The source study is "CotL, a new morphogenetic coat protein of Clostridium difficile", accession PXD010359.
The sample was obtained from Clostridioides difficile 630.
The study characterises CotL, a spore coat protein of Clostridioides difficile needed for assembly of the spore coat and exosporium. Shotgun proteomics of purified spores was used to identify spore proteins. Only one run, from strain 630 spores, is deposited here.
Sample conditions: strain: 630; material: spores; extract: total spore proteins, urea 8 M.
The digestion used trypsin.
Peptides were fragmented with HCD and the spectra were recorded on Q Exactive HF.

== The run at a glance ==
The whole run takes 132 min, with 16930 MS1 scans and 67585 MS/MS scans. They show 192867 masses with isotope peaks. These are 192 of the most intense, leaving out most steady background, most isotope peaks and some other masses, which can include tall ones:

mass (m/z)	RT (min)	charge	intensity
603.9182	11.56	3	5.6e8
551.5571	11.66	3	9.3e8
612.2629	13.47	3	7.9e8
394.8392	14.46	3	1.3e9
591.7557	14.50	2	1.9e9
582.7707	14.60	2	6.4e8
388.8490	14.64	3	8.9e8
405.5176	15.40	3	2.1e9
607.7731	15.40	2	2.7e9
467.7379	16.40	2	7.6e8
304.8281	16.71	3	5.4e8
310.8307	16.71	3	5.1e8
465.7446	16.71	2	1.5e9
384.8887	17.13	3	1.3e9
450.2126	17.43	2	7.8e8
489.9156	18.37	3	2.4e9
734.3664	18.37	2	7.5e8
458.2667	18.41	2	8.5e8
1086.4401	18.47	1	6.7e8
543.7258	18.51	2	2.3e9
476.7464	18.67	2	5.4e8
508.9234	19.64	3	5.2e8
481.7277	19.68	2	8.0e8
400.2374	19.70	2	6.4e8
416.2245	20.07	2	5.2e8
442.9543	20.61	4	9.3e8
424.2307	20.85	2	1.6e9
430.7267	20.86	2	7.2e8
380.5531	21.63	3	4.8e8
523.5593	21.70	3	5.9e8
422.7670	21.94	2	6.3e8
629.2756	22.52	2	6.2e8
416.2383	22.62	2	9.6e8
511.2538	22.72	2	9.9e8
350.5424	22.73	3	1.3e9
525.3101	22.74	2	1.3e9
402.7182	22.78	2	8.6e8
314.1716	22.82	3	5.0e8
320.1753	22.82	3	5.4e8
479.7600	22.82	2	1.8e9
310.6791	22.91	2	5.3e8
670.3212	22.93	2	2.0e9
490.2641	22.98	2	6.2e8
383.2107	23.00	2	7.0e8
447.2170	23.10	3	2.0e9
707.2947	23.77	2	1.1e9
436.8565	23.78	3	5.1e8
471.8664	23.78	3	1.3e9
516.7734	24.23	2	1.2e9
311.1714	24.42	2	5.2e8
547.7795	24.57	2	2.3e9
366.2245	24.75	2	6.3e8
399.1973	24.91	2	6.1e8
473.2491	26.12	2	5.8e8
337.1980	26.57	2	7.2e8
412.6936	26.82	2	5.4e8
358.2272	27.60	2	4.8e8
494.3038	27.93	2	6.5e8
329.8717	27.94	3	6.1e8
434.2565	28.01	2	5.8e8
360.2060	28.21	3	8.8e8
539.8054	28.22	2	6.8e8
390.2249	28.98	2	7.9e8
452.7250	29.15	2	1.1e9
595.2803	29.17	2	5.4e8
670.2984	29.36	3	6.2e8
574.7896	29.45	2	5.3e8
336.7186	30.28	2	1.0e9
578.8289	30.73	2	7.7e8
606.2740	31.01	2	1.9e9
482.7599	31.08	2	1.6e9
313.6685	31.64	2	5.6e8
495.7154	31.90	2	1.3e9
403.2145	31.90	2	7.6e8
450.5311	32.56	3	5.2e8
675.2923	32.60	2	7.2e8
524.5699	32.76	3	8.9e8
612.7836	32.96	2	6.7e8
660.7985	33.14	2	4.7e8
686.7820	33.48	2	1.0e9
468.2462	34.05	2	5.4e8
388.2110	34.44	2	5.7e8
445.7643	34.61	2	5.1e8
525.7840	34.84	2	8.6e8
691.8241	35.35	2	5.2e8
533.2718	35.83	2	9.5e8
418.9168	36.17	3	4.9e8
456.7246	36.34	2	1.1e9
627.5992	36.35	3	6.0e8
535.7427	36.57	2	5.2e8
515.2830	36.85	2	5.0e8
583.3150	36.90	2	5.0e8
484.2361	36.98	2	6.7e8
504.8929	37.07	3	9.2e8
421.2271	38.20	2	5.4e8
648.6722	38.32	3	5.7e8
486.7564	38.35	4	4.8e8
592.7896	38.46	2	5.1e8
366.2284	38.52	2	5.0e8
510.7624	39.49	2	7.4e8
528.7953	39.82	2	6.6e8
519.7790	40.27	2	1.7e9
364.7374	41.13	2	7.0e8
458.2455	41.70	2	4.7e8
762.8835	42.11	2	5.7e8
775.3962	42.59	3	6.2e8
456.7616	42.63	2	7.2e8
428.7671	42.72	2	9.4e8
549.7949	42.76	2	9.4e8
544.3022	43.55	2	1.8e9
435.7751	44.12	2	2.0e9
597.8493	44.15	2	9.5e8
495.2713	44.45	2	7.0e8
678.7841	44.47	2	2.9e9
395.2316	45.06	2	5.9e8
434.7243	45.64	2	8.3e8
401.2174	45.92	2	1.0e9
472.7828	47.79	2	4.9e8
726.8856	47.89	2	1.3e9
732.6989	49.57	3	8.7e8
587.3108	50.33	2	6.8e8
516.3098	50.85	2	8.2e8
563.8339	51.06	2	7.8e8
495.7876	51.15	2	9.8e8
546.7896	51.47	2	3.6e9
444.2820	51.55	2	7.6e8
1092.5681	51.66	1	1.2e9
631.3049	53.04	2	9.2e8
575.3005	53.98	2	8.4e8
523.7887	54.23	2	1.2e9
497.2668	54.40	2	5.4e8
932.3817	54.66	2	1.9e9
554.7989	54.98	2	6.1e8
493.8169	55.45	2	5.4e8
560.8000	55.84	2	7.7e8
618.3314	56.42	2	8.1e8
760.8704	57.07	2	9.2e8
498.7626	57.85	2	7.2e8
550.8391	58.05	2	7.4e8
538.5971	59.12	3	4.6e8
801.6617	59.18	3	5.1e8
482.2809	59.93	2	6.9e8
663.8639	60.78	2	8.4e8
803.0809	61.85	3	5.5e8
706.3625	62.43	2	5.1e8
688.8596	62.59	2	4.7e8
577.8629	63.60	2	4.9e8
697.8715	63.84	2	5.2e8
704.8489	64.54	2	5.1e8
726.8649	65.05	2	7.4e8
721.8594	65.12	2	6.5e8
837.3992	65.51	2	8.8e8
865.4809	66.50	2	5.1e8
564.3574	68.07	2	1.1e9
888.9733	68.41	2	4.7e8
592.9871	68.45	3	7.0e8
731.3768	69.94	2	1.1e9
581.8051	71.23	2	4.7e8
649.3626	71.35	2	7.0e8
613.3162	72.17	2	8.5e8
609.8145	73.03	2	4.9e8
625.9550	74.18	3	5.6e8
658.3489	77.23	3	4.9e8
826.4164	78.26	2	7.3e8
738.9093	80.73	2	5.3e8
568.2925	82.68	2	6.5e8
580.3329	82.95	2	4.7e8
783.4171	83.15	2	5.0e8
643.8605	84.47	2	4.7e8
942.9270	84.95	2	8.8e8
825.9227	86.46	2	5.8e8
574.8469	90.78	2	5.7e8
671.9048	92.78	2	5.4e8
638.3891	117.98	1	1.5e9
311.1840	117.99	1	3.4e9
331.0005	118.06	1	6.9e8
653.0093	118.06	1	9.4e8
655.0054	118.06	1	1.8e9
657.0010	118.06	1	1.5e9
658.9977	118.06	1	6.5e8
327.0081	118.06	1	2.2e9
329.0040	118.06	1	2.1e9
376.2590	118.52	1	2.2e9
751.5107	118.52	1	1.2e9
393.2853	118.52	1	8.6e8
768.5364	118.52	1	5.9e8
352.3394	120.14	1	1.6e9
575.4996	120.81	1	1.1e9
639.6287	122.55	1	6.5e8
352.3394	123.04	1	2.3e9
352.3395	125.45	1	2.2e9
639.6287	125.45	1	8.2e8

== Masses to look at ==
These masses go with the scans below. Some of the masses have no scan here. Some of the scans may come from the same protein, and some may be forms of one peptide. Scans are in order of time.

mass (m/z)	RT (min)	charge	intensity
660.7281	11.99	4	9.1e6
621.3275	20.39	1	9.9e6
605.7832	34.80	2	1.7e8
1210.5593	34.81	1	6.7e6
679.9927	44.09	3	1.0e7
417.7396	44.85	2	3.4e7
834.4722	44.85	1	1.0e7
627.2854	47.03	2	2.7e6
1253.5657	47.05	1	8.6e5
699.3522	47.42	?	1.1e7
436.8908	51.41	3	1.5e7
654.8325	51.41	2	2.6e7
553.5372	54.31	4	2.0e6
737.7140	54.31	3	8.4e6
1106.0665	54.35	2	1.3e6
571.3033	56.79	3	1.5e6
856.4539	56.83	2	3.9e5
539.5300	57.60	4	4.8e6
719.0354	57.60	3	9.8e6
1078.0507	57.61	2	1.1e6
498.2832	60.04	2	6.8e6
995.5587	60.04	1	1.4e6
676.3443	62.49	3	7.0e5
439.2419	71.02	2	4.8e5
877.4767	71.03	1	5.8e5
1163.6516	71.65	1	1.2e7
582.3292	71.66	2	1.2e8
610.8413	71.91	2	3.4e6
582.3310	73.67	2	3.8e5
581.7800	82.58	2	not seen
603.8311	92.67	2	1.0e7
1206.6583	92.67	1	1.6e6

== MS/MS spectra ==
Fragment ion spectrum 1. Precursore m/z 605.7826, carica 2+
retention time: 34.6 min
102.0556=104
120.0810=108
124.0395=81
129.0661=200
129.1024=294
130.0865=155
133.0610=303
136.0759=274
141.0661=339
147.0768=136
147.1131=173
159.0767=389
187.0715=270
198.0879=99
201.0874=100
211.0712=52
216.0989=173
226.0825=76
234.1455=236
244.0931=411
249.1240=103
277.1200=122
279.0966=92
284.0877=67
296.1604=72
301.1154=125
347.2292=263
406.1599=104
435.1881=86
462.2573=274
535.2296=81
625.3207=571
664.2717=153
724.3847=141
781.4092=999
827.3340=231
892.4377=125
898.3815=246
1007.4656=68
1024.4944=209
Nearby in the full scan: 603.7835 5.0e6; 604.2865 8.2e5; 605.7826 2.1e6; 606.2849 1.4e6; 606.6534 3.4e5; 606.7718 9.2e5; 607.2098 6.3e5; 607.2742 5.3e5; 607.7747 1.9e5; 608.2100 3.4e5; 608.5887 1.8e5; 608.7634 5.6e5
Fragment ions: 781.4092: y7; 625.3207: y5; 244.0931: DQ internal; 159.0767: a2; 129.1024: y1-H2O; 462.2573: y4; 136.0759: Imm-Y; 187.0715: b2; 347.2292: y3; 234.1455: y2; 1024.4944: y9; 147.1131: y1; 216.0989: DQ-CO internal; 130.0865: y1-NH3; 724.3847: y6; 301.1154: DQG internal; 892.4377: y8-NH3; 102.0556: Imm-E; 279.0966: YD internal; 435.1881: GVYD internal; 1007.4656: y9-NH3; 284.0877: b3-H2O
Likeliest peptide: GEDQGVYDLSK
Estimated probability: 99%

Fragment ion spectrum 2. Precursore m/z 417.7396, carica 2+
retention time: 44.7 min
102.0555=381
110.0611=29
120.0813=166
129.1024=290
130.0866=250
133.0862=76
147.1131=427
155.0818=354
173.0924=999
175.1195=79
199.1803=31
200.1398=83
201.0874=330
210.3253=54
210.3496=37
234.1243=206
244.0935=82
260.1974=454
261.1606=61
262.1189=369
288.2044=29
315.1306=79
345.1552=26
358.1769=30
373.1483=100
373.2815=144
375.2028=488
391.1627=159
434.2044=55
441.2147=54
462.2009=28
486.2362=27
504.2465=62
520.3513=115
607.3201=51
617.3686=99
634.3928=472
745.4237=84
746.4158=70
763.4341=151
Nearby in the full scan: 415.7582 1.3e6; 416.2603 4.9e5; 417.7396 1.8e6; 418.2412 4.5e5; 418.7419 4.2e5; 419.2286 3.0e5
Fragment ions: 173.0924: a2; 375.2028: NFI internal; 634.3928: y5; 260.1974: y2; 147.1131: y1; 102.0555: Imm-E; 262.1189: NF internal; 201.0874: b2; 129.1024: y1-H2O; 130.0866: y1-NH3; 234.1243: NF-CO internal; 120.0813: Imm-F; 391.1627: ENF internal; 763.4341: y6; 373.2815: y3; 520.3513: y4; 373.1483: ENF-H2O internal; 617.3686: y5-NH3; 745.4237: y6-H2O; 244.0935: EN internal; 315.1306: b3; 746.4158: y6-NH3; 504.2465: ENFI internal; 261.1606: FI internal; 434.2044: a4; 462.2009: b4
Likeliest peptide: AENFIIK
Estimated probability: 99%

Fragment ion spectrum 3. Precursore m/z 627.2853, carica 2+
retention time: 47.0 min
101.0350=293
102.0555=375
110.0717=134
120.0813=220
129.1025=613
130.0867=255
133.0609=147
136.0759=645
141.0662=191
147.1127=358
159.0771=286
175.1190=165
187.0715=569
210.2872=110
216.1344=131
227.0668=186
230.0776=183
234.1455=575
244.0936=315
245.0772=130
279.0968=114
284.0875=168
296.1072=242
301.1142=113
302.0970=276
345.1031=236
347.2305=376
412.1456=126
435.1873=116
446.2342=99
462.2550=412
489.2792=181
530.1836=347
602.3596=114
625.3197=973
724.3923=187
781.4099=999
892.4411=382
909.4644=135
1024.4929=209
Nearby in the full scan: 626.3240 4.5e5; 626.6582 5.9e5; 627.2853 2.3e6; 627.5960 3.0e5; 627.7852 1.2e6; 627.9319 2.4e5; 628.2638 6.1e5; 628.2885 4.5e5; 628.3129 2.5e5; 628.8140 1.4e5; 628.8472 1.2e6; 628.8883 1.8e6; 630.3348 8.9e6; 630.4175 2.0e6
Against scan 1, the neutral mass is about 43.01 Da heavier. Shared peaks include scan 1's y1, y2, y3, y4, y5, y6, y7 and y9. Moved by the same mass: scan 1's b2 to 230.0776.
Fragment ions: 781.4099: y7; 625.3197: y5; 136.0759: Imm-Y; 129.1025: y1-H2O; 234.1455: y2; 462.2550: y4; 892.4411: y8-NH3; 347.2305: y3; 102.0555: Imm-E; 147.1127: y1; 530.1836: b5; 244.0936: DQ internal; 101.0350: b1; 130.0867: y1-NH3; 345.1031: b3; 1024.4929: y9; 724.3923: y6; 227.0668: ED-H2O internal; 230.0776: b2; 909.4644: y8; 216.1344: y2-H2O; 245.0772: ED internal; 435.1873: GVYD internal; 279.0968: YD internal; 301.1142: DQG internal; 446.2342: y8-H2O²⁺
Likeliest peptide: [Carbamyl]-GEDQGVYDLSK
Estimated probability: 90%

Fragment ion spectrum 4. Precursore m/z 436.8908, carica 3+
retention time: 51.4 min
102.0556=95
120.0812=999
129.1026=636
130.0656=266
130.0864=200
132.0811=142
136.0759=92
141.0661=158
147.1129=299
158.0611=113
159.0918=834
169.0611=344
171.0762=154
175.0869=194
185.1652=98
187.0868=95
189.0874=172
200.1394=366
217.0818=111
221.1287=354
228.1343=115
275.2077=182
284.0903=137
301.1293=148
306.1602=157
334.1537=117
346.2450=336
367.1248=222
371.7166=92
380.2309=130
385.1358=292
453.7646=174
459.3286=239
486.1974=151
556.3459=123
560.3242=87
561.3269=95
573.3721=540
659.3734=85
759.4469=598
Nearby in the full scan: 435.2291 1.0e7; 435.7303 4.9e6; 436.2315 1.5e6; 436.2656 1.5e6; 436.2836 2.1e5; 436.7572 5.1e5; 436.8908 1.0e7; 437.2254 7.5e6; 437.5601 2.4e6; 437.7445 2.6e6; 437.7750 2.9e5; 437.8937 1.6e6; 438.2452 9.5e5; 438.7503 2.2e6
Fragment ions: 120.0812: Imm-F; 159.0918: Imm-W; 129.1026: y1-H2O; 759.4469: y6; 573.3721: y5; 200.1394: AK internal; 169.0611: b2-H2O; 346.2450: y3; 147.1129: y1; 385.1358: b4-H2O; 459.3286: y4; 130.0864: y1-NH3; 275.2077: y2; 453.7646: y7²⁺; 189.0874: DT-CO internal; 306.1602: FW-CO internal; 301.1293: WN internal; 284.0903: b3-H2O; 380.2309: y6²⁺; 556.3459: y5-NH3; 334.1537: FW internal; 228.1343: NI internal; 217.0818: DT internal; 102.0556: a1; 371.7166: y6-NH3²⁺
Likeliest peptide: EGDTFWNIAKK
Estimated probability: 99%

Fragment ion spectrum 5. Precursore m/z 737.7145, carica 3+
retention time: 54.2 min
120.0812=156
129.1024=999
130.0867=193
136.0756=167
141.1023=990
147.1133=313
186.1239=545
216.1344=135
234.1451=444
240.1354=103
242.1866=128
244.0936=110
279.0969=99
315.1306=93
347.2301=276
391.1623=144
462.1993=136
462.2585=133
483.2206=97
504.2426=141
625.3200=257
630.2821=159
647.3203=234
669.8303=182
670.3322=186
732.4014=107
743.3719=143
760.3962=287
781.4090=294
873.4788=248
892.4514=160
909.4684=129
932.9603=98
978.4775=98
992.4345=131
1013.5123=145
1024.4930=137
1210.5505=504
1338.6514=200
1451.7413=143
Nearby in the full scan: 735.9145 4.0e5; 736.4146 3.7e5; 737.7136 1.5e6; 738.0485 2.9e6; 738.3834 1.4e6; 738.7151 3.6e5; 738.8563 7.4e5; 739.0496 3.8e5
Against scan 1, the neutral mass is about 1000.57 Da heavier. The peaks in common include that scan's y1, y2, y3, y4, y5, y7 and y9.
Fragment ions: 129.1024: y1-H2O; 186.1239: b1; 1210.5505: y11; 234.1451: y2; 147.1133: y1; 781.4090: y7; 760.3962: b6; 347.2301: y3; 625.3200: y5; 873.4788: b7; 647.3203: b5; 1338.6514: y12; 130.0867: y1-NH3; 670.3322: y12²⁺+i; 669.8303: y12²⁺; 136.0756: Imm-Y; 892.4514: y8-NH3; 630.2821: b5-NH3; 120.0812: Imm-F; 1013.5123: y18²⁺; 391.1623: ENF internal; 743.3719: b6-NH3; 1451.7413: y13; 504.2426: y9-NH3²⁺; 1024.4930: y9; 462.1993: AENF internal; 216.1344: y2-H2O; 462.2585: y4; 909.4684: y8; 242.1866: IK internal; 244.0936: EN internal; 732.4014: a6; 240.1354: b2-NH3; 279.0969: YD internal; 932.9603: b16²⁺; 483.2206: b4-NH3; 315.1306: AEN internal
Likeliest peptide: [Carbamidomethyl]-KAENFIIKGEDQGVYDLSK
Estimated probability: 85%
Other possibilities: anything else 15%

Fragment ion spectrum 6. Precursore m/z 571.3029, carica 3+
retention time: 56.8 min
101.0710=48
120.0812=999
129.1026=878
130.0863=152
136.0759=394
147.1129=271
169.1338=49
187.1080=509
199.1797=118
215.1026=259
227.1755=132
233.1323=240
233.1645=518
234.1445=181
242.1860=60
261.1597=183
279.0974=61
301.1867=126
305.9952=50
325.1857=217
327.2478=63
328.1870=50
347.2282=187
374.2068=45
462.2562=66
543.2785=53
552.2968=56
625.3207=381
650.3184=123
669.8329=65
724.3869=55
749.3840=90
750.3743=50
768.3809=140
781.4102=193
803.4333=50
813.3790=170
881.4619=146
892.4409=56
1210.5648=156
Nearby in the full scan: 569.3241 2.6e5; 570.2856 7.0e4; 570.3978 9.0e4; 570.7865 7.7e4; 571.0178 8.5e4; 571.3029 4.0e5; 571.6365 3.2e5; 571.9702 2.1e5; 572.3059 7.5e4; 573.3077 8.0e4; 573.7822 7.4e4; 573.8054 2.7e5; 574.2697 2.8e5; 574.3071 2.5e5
Against scan 5, this peptide measures about 499.23 Da lighter. Recurring here: scan 5's y1, y2, y3, y4, y5, y7, y11 and y12²⁺. Shifted by that mass: scan 5's b6 to 261.1597 (b2 here).
Fragment ions: 120.0812: Imm-F; 129.1026: y1-H2O; 233.1645: a2; 136.0759: Imm-Y; 625.3207: y5; 147.1129: y1; 781.4102: y7; 347.2282: y3; 261.1597: b2; 234.1445: y2; 1210.5648: y11; 130.0863: y1-NH3; 227.1755: II internal; 199.1797: II-CO internal; 462.2562: y4; 669.8329: y12²⁺; 279.0974: YD internal; 242.1860: IK internal; 892.4409: y8-NH3; 724.3869: y6; 803.4333: b7; 101.0710: Imm-Q
Likeliest peptide: FIIKGEDQGVYDLSK
Estimated probability: 99%

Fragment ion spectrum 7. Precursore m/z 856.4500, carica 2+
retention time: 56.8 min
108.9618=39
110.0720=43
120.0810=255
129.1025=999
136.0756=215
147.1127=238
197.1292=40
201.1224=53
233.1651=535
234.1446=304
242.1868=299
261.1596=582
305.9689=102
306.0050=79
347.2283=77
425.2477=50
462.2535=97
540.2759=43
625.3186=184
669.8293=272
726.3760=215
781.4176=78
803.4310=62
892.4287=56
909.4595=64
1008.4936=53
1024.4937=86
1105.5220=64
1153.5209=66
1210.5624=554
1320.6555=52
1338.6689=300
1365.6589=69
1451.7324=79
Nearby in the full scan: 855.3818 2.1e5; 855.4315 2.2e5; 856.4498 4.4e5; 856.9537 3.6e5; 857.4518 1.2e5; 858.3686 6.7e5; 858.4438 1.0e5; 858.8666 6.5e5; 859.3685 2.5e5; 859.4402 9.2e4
The same neutral mass as scan 6, in a different charge state and at about the same time. The peaks in common include that scan's y1, y2, y3, y4, y5, y7, y11 and y12²⁺.
Fragment ions: 129.1025: y1-H2O; 261.1596: b2; 1210.5624: y11; 233.1651: a2; 234.1446: y2; 1338.6689: y12; 242.1868: IK internal; 669.8293: y12²⁺; 120.0810: Imm-F; 147.1127: y1; 136.0756: Imm-Y; 726.3760: y13²⁺; 625.3186: y5; 462.2535: y4; 1024.4937: y9; 1451.7324: y13; 781.4176: y7; 347.2283: y3; 1365.6589: b12; 1153.5209: y10; 909.4595: y8; 803.4310: b7; 892.4287: y8-NH3; 201.1224: LS internal; 1320.6555: y12-H2O
Likeliest peptide: FIIKGEDQGVYDLSK
Estimated probability: 99%

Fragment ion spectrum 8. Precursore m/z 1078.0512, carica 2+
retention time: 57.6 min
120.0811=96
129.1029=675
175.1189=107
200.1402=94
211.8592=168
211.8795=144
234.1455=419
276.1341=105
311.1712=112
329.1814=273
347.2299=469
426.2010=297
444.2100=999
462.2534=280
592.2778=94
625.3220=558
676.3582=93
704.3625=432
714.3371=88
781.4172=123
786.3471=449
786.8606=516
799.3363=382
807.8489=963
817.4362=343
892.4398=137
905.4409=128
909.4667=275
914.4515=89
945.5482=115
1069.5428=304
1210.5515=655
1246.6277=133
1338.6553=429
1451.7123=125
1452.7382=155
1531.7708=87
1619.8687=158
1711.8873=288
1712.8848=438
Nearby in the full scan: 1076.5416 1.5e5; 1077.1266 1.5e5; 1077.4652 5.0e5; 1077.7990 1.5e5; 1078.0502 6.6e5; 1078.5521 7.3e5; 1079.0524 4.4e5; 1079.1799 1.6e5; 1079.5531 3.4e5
Against scan 5, the neutral mass is about 56.03 Da lighter. The peaks in common include that scan's y3, y4, y5, y7, y8, y11, y12 and y13. Shifted by that mass: scan 5's b6 to 704.3625, b7 to 817.4362.
Fragment ions: 444.2100: b4; 129.1029: y1-H2O; 1210.5515: y11; 625.3220: y5; 347.2299: y3; 1712.8848: y15+i; 704.3625: b6; 1338.6553: y12; 234.1455: y2; 817.4362: b7; 1069.5428: precursor-NH3²⁺; 426.2010: b4-H2O; 1711.8873: y15; 462.2534: y4; 909.4667: y8; 329.1814: b3; 892.4398: y8-NH3; 1246.6277: b11; 905.4409: y16-NH3²⁺; 1451.7123: y13; 781.4172: y7; 945.5482: b8; 311.1712: b3-H2O; 120.0811: Imm-F; 200.1402: b2
Likeliest peptide: KAEN[Deamidated]FIIKGEDQGVYDLSK
Estimated probability: 99%

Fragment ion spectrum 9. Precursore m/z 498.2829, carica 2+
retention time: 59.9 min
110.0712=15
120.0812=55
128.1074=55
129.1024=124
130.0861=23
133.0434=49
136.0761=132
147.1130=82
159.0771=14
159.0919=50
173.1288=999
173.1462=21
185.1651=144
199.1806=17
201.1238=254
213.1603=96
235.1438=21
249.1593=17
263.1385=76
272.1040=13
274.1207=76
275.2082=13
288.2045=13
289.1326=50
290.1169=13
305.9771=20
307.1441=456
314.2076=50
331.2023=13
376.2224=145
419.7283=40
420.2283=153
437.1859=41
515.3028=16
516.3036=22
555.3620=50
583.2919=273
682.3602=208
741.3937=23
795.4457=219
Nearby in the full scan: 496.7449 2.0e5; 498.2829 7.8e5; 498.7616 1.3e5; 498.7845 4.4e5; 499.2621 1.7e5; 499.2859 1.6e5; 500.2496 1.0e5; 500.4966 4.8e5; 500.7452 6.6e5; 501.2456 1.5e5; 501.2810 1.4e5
Fragment ions: 173.1288: a2; 307.1441: y2; 583.2919: y4; 201.1238: b2; 795.4457: y6; 682.3602: y5; 420.2283: y3; 376.2224: IVY internal; 185.1651: IV-CO internal; 136.0761: Imm-Y; 129.1024: y1-H2O; 213.1603: IV internal; 147.1130: y1; 274.1207: IC[Carbamidomethyl] internal; 263.1385: VY internal; 314.2076: b3; 289.1326: y2-H2O; 133.0434: Imm-C(cam); 437.1859: YIC[Carbamidomethyl] internal; 130.0861: y1-NH3; 235.1438: VY-CO internal; 290.1169: y2-NH3
Likeliest peptide: SIIVYIC[Carbamidomethyl]K
Estimated probability: 99%

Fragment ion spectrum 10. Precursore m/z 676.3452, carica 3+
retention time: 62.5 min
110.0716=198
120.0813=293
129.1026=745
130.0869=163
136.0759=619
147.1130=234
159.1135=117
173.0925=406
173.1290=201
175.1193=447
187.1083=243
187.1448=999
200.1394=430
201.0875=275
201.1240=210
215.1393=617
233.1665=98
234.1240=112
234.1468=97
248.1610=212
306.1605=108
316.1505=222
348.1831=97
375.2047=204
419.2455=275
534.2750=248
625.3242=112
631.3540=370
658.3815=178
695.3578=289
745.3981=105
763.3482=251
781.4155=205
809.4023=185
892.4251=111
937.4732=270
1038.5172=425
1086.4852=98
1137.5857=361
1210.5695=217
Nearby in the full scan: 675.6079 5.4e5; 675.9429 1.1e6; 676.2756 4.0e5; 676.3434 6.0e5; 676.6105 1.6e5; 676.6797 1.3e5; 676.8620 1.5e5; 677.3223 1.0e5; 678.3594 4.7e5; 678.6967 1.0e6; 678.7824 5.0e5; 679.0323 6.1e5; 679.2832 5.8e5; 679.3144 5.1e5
Fragment ions: 129.1026: y1-H2O; 136.0759: Imm-Y; 173.0925: a2; 120.0813: Imm-F; 201.0875: b2; 147.1130: y1; 316.1505: DLS internal; 1210.5695: y11; 781.4155: y7; 375.2047: NFI internal; 130.0869: y1-NH3; 625.3242: y5; 234.1468: y2
Likeliest peptide: AENFIIKGEDQGVYDLSK isolated at M+1
Estimated probability: 90%

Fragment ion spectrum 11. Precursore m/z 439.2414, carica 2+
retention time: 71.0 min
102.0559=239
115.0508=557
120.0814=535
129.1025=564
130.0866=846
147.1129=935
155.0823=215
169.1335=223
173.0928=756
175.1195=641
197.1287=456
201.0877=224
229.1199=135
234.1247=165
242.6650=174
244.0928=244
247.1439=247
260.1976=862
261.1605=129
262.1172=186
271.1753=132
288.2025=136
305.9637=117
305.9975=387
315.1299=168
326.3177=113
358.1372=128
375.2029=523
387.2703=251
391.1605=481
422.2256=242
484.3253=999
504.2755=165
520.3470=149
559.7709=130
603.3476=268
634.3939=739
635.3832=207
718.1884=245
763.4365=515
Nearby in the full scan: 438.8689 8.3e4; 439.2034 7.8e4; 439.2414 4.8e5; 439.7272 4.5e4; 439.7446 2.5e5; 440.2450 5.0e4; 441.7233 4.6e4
Against scan 2, this peptide measures about 43.00 Da heavier. The peaks in common include that scan's y1, y2, y4, y5 and y6. Shifted by that mass: scan 2's b2 to 244.0928, b3 to 358.1372.
Fragment ions: 147.1129: y1; 260.1976: y2; 130.0866: y1-NH3; 634.3939: y5; 129.1025: y1-H2O; 115.0508: b1; 120.0814: Imm-F; 375.2029: NFI internal; 763.4365: y6; 391.1605: ENF internal; 244.0928: b2; 102.0559: Imm-E; 520.3470: y4; 358.1372: b3
Likeliest peptide: [Carbamyl]-AENFIIK
Estimated probability: 90%

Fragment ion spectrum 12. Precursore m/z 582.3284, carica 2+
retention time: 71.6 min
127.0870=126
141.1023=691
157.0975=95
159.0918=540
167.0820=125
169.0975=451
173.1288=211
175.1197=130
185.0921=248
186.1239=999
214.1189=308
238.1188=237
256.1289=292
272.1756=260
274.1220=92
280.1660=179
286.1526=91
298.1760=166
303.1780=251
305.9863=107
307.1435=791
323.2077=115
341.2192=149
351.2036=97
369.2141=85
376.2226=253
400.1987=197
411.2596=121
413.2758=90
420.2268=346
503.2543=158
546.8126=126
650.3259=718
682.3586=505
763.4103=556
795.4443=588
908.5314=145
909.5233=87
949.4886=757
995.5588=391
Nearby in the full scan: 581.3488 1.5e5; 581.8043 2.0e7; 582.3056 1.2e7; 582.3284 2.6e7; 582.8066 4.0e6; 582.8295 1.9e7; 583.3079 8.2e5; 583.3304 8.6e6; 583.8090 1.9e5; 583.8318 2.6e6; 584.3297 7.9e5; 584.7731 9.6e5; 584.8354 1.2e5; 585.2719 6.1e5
Against scan 9, this peptide measures about 168.09 Da heavier. Recurring here: that scan's y2, y3, y5 and y6. Shifted by that mass: that scan's b2 to 369.2141 (b4 here).
Fragment ions: 307.1435: y2; 141.1023: a2; 795.4443: y6; 682.3586: y5; 169.0975: b2; 995.5588: y8; 420.2268: y3; 256.1289: b3; 376.2226: IVY internal; 238.1188: b3-H2O; 280.1660: PSI-H2O internal; 298.1760: PSI internal; 341.2192: a4; 908.5314: y7; 546.8126: y9²⁺; 411.2596: PSII internal; 351.2036: b4-H2O; 413.2758: SIIV internal; 369.2141: b4
Likeliest peptide: APSIIVYIC[Carbamidomethyl]K
Estimated probability: 99%
Likely co-fragmented peptide: NVWIFAEQR [z=2] - 175.1197: y1; 214.1189: b2; 303.1780: y2; 400.1987: b3; 503.2543: y4; 650.3259: y5; 763.4103: y6; 949.4886: y7

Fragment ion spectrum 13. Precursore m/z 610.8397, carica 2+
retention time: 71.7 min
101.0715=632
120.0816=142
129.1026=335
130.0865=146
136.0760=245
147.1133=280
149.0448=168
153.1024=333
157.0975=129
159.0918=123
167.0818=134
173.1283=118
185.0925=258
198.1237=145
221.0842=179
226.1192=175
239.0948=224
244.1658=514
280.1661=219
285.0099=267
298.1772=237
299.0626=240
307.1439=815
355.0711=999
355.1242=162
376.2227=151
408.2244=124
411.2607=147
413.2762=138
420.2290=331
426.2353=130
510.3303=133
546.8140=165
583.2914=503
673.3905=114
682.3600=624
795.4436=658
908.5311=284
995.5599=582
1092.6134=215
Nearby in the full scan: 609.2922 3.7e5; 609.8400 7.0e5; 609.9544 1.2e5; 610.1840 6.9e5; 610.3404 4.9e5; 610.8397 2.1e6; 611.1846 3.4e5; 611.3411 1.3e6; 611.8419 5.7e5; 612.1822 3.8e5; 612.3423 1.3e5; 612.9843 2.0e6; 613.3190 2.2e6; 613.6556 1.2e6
Relative to scan 12, this peptide measures about 57.02 Da heavier. Recurring here: that scan's y2, y3, y5, y6, y7, y8 and y9²⁺. Shifted by that mass: that scan's b2 to 226.1192, b4 to 426.2353.
Fragment ions: 307.1439: y2; 795.4436: y6; 101.0715: a1; 682.3600: y5; 995.5599: y8; 583.2914: y4; 129.1026: y1-H2O; 420.2290: y3; 908.5311: y7; 147.1133: y1; 185.0925: PS internal; 136.0760: Imm-Y; 298.1772: PSI internal; 280.1661: PSI-H2O internal; 1092.6134: y9; 226.1192: b2; 546.8140: y9²⁺; 376.2227: IVY internal; 411.2607: PSII internal; 130.0865: y1-NH3; 198.1237: a2; 413.2762: SIIV internal; 167.0818: PS-H2O internal; 510.3303: PSIIV internal; 426.2353: b4; 157.0975: PS-CO internal; 408.2244: b4-H2O; 673.3905: PSIIVY internal
Likeliest peptide: [Carbamidomethyl]-APSIIVYIC[Carbamidomethyl]K
Estimated probability: 85%
Other possibilities: anything else 15%

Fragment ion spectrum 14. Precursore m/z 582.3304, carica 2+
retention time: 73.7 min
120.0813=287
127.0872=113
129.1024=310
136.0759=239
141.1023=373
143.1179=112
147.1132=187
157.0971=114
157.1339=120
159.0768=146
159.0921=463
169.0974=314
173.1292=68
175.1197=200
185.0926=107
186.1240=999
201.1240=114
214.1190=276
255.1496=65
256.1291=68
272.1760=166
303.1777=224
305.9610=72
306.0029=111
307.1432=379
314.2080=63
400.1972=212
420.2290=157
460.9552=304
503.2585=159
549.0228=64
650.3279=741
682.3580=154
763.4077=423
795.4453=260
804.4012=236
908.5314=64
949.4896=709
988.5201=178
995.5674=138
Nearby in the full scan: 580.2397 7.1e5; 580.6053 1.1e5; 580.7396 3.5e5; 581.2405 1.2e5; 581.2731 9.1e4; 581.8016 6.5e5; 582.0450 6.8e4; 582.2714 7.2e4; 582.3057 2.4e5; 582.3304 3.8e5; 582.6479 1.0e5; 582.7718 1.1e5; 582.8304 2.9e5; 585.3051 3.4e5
Same precursor as scan 12, but 2 min later. Shared peaks include scan 12's b2, b3, y2, y3, y5, y6, y7 and y8.
Fragment ions: 307.1432: y2; 141.1023: a2; 169.0974: b2; 129.1024: y1-H2O; 795.4453: y6; 136.0759: Imm-Y; 147.1132: y1; 420.2290: y3; 682.3580: y5; 995.5674: y8; 256.1291: b3; 908.5314: y7; 314.2080: SII internal
Likeliest peptide: APSIIVYIC[Carbamidomethyl]K
Estimated probability: 99%
Likely co-fragmented peptide: NVWIFAEQR [z=2] - 175.1197: y1; 214.1190: b2; 303.1777: y2; 400.1972: b3; 503.2585: y4; 650.3279: y5; 763.4077: y6; 949.4896: y7

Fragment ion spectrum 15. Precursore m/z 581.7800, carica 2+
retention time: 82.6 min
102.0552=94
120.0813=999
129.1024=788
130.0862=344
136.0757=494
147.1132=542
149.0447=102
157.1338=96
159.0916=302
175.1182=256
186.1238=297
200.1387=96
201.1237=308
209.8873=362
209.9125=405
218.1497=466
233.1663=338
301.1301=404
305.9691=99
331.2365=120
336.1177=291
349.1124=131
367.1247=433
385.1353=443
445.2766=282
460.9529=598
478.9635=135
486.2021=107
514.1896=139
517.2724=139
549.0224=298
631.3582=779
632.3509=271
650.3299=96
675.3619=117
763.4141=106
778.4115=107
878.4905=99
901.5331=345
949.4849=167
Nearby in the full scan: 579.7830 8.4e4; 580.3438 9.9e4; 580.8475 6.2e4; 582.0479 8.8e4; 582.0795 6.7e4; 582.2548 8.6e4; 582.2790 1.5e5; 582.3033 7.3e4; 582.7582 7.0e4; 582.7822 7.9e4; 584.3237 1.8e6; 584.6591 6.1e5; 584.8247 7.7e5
Fragment ions: 120.0813: Imm-F; 129.1024: y1-H2O; 631.3582: y5; 147.1132: y1; 218.1497: y2; 385.1353: b4; 367.1247: b4-H2O; 301.1301: WN internal; 130.0862: y1-NH3; 201.1237: y2-NH3; 159.0916: Imm-W; 445.2766: y4; 514.1896: b5-H2O; 331.2365: y3; 778.4115: y6; 200.1387: y2-H2O; 102.0552: a1
Likeliest peptide: EGD[Dehydrated]TFWNIAK
Estimated probability: 60%
Other possibilities: E[Dehydrated]GDTFWNIAK 15%; EGDT[Dehydrated]FWNIAK 10%
These differ only in where the modification sits.

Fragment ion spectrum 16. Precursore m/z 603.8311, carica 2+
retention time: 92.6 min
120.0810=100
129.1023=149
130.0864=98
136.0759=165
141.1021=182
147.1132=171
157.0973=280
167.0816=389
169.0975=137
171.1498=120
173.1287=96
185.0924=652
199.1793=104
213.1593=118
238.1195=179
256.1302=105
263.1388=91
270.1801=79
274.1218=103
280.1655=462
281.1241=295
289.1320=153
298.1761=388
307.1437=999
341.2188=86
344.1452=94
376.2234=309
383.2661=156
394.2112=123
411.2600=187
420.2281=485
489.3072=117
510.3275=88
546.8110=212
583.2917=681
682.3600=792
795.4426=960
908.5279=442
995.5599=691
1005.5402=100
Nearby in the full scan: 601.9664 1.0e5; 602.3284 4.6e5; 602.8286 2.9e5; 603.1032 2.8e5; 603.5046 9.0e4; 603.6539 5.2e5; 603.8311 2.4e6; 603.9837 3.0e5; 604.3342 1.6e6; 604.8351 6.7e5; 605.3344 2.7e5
Relative to scan 13, this peptide measures about 14.02 Da lighter. The peaks in common include that scan's y2, y3, y4, y5, y6, y7, y8 and y9²⁺.
Fragment ions: 307.1437: y2; 795.4426: y6; 682.3600: y5; 995.5599: y8; 583.2917: y4; 185.0924: PS internal; 420.2281: y3; 280.1655: PSI-H2O internal; 908.5279: y7; 167.0816: PS-H2O internal; 298.1761: PSI internal; 376.2234: IVY internal; 281.1241: b3-H2O; 157.0973: PS-CO internal; 546.8110: y9²⁺; 411.2600: PSII internal; 147.1132: y1; 136.0759: Imm-Y; 289.1320: y2-H2O; 129.1023: y1-H2O; 394.2112: b4-H2O; 213.1593: IV internal; 489.3072: IIVY internal; 274.1218: IC[Carbamidomethyl] internal; 130.0864: y1-NH3; 263.1388: VY internal; 510.3275: PSIIV internal
Likeliest peptide: [Carbamyl]-APSIIVYIC[Carbamidomethyl]K
Estimated probability: 85%
Other possibilities: anything else 15%

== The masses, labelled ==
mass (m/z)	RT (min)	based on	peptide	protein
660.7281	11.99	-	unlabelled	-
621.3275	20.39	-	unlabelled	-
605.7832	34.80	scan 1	GEDQGVYDLSK	sipL
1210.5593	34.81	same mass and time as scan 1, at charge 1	GEDQGVYDLSK	sipL
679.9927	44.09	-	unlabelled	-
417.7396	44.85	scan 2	AENFIIK	sipL
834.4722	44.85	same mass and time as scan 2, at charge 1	AENFIIK	sipL
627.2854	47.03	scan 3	[Carbamyl]-GEDQGVYDLSK	sipL
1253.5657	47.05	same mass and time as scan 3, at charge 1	[Carbamyl]-GEDQGVYDLSK	sipL
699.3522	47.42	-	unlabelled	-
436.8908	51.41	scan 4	EGDTFWNIAKK	sipL
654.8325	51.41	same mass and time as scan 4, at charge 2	EGDTFWNIAKK	sipL
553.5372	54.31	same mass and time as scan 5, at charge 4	[Carbamidomethyl]-KAENFIIKGEDQGVYDLSK	sipL
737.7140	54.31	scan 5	[Carbamidomethyl]-KAENFIIKGEDQGVYDLSK	sipL
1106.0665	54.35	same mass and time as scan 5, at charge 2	[Carbamidomethyl]-KAENFIIKGEDQGVYDLSK	sipL
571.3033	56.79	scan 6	FIIKGEDQGVYDLSK	sipL
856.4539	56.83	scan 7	FIIKGEDQGVYDLSK	sipL
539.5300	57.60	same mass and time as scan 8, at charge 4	KAEN[Deamidated]FIIKGEDQGVYDLSK	sipL
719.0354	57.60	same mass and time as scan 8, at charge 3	KAEN[Deamidated]FIIKGEDQGVYDLSK	sipL
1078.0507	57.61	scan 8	KAEN[Deamidated]FIIKGEDQGVYDLSK	sipL
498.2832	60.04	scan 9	SIIVYIC[Carbamidomethyl]K	sipL
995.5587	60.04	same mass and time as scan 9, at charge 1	SIIVYIC[Carbamidomethyl]K	sipL
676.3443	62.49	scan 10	AENFIIKGEDQGVYDLSK isolated at M+1	sipL
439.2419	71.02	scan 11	[Carbamyl]-AENFIIK	sipL
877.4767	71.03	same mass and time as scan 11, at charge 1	[Carbamyl]-AENFIIK	sipL
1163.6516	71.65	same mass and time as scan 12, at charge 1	APSIIVYIC[Carbamidomethyl]K	sipL
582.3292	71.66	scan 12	APSIIVYIC[Carbamidomethyl]K	sipL
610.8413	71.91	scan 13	[Carbamidomethyl]-APSIIVYIC[Carbamidomethyl]K	sipL
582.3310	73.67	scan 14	APSIIVYIC[Carbamidomethyl]K	sipL
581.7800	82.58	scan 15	EGD[Dehydrated]TFWNIAK (site uncertain)	sipL
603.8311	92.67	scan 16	[Carbamyl]-APSIIVYIC[Carbamidomethyl]K	sipL
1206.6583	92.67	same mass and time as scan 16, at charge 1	[Carbamyl]-APSIIVYIC[Carbamidomethyl]K	sipL

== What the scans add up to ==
- Scans 1, 2, 3, 4, 5, 6, 7, 8, 9, 10, 11, 12, 13, 14, 15 and 16: 9 peptides of Spore coat protein (sipL, Q181G7). These scans cover residues 441-480 of its 516 residues.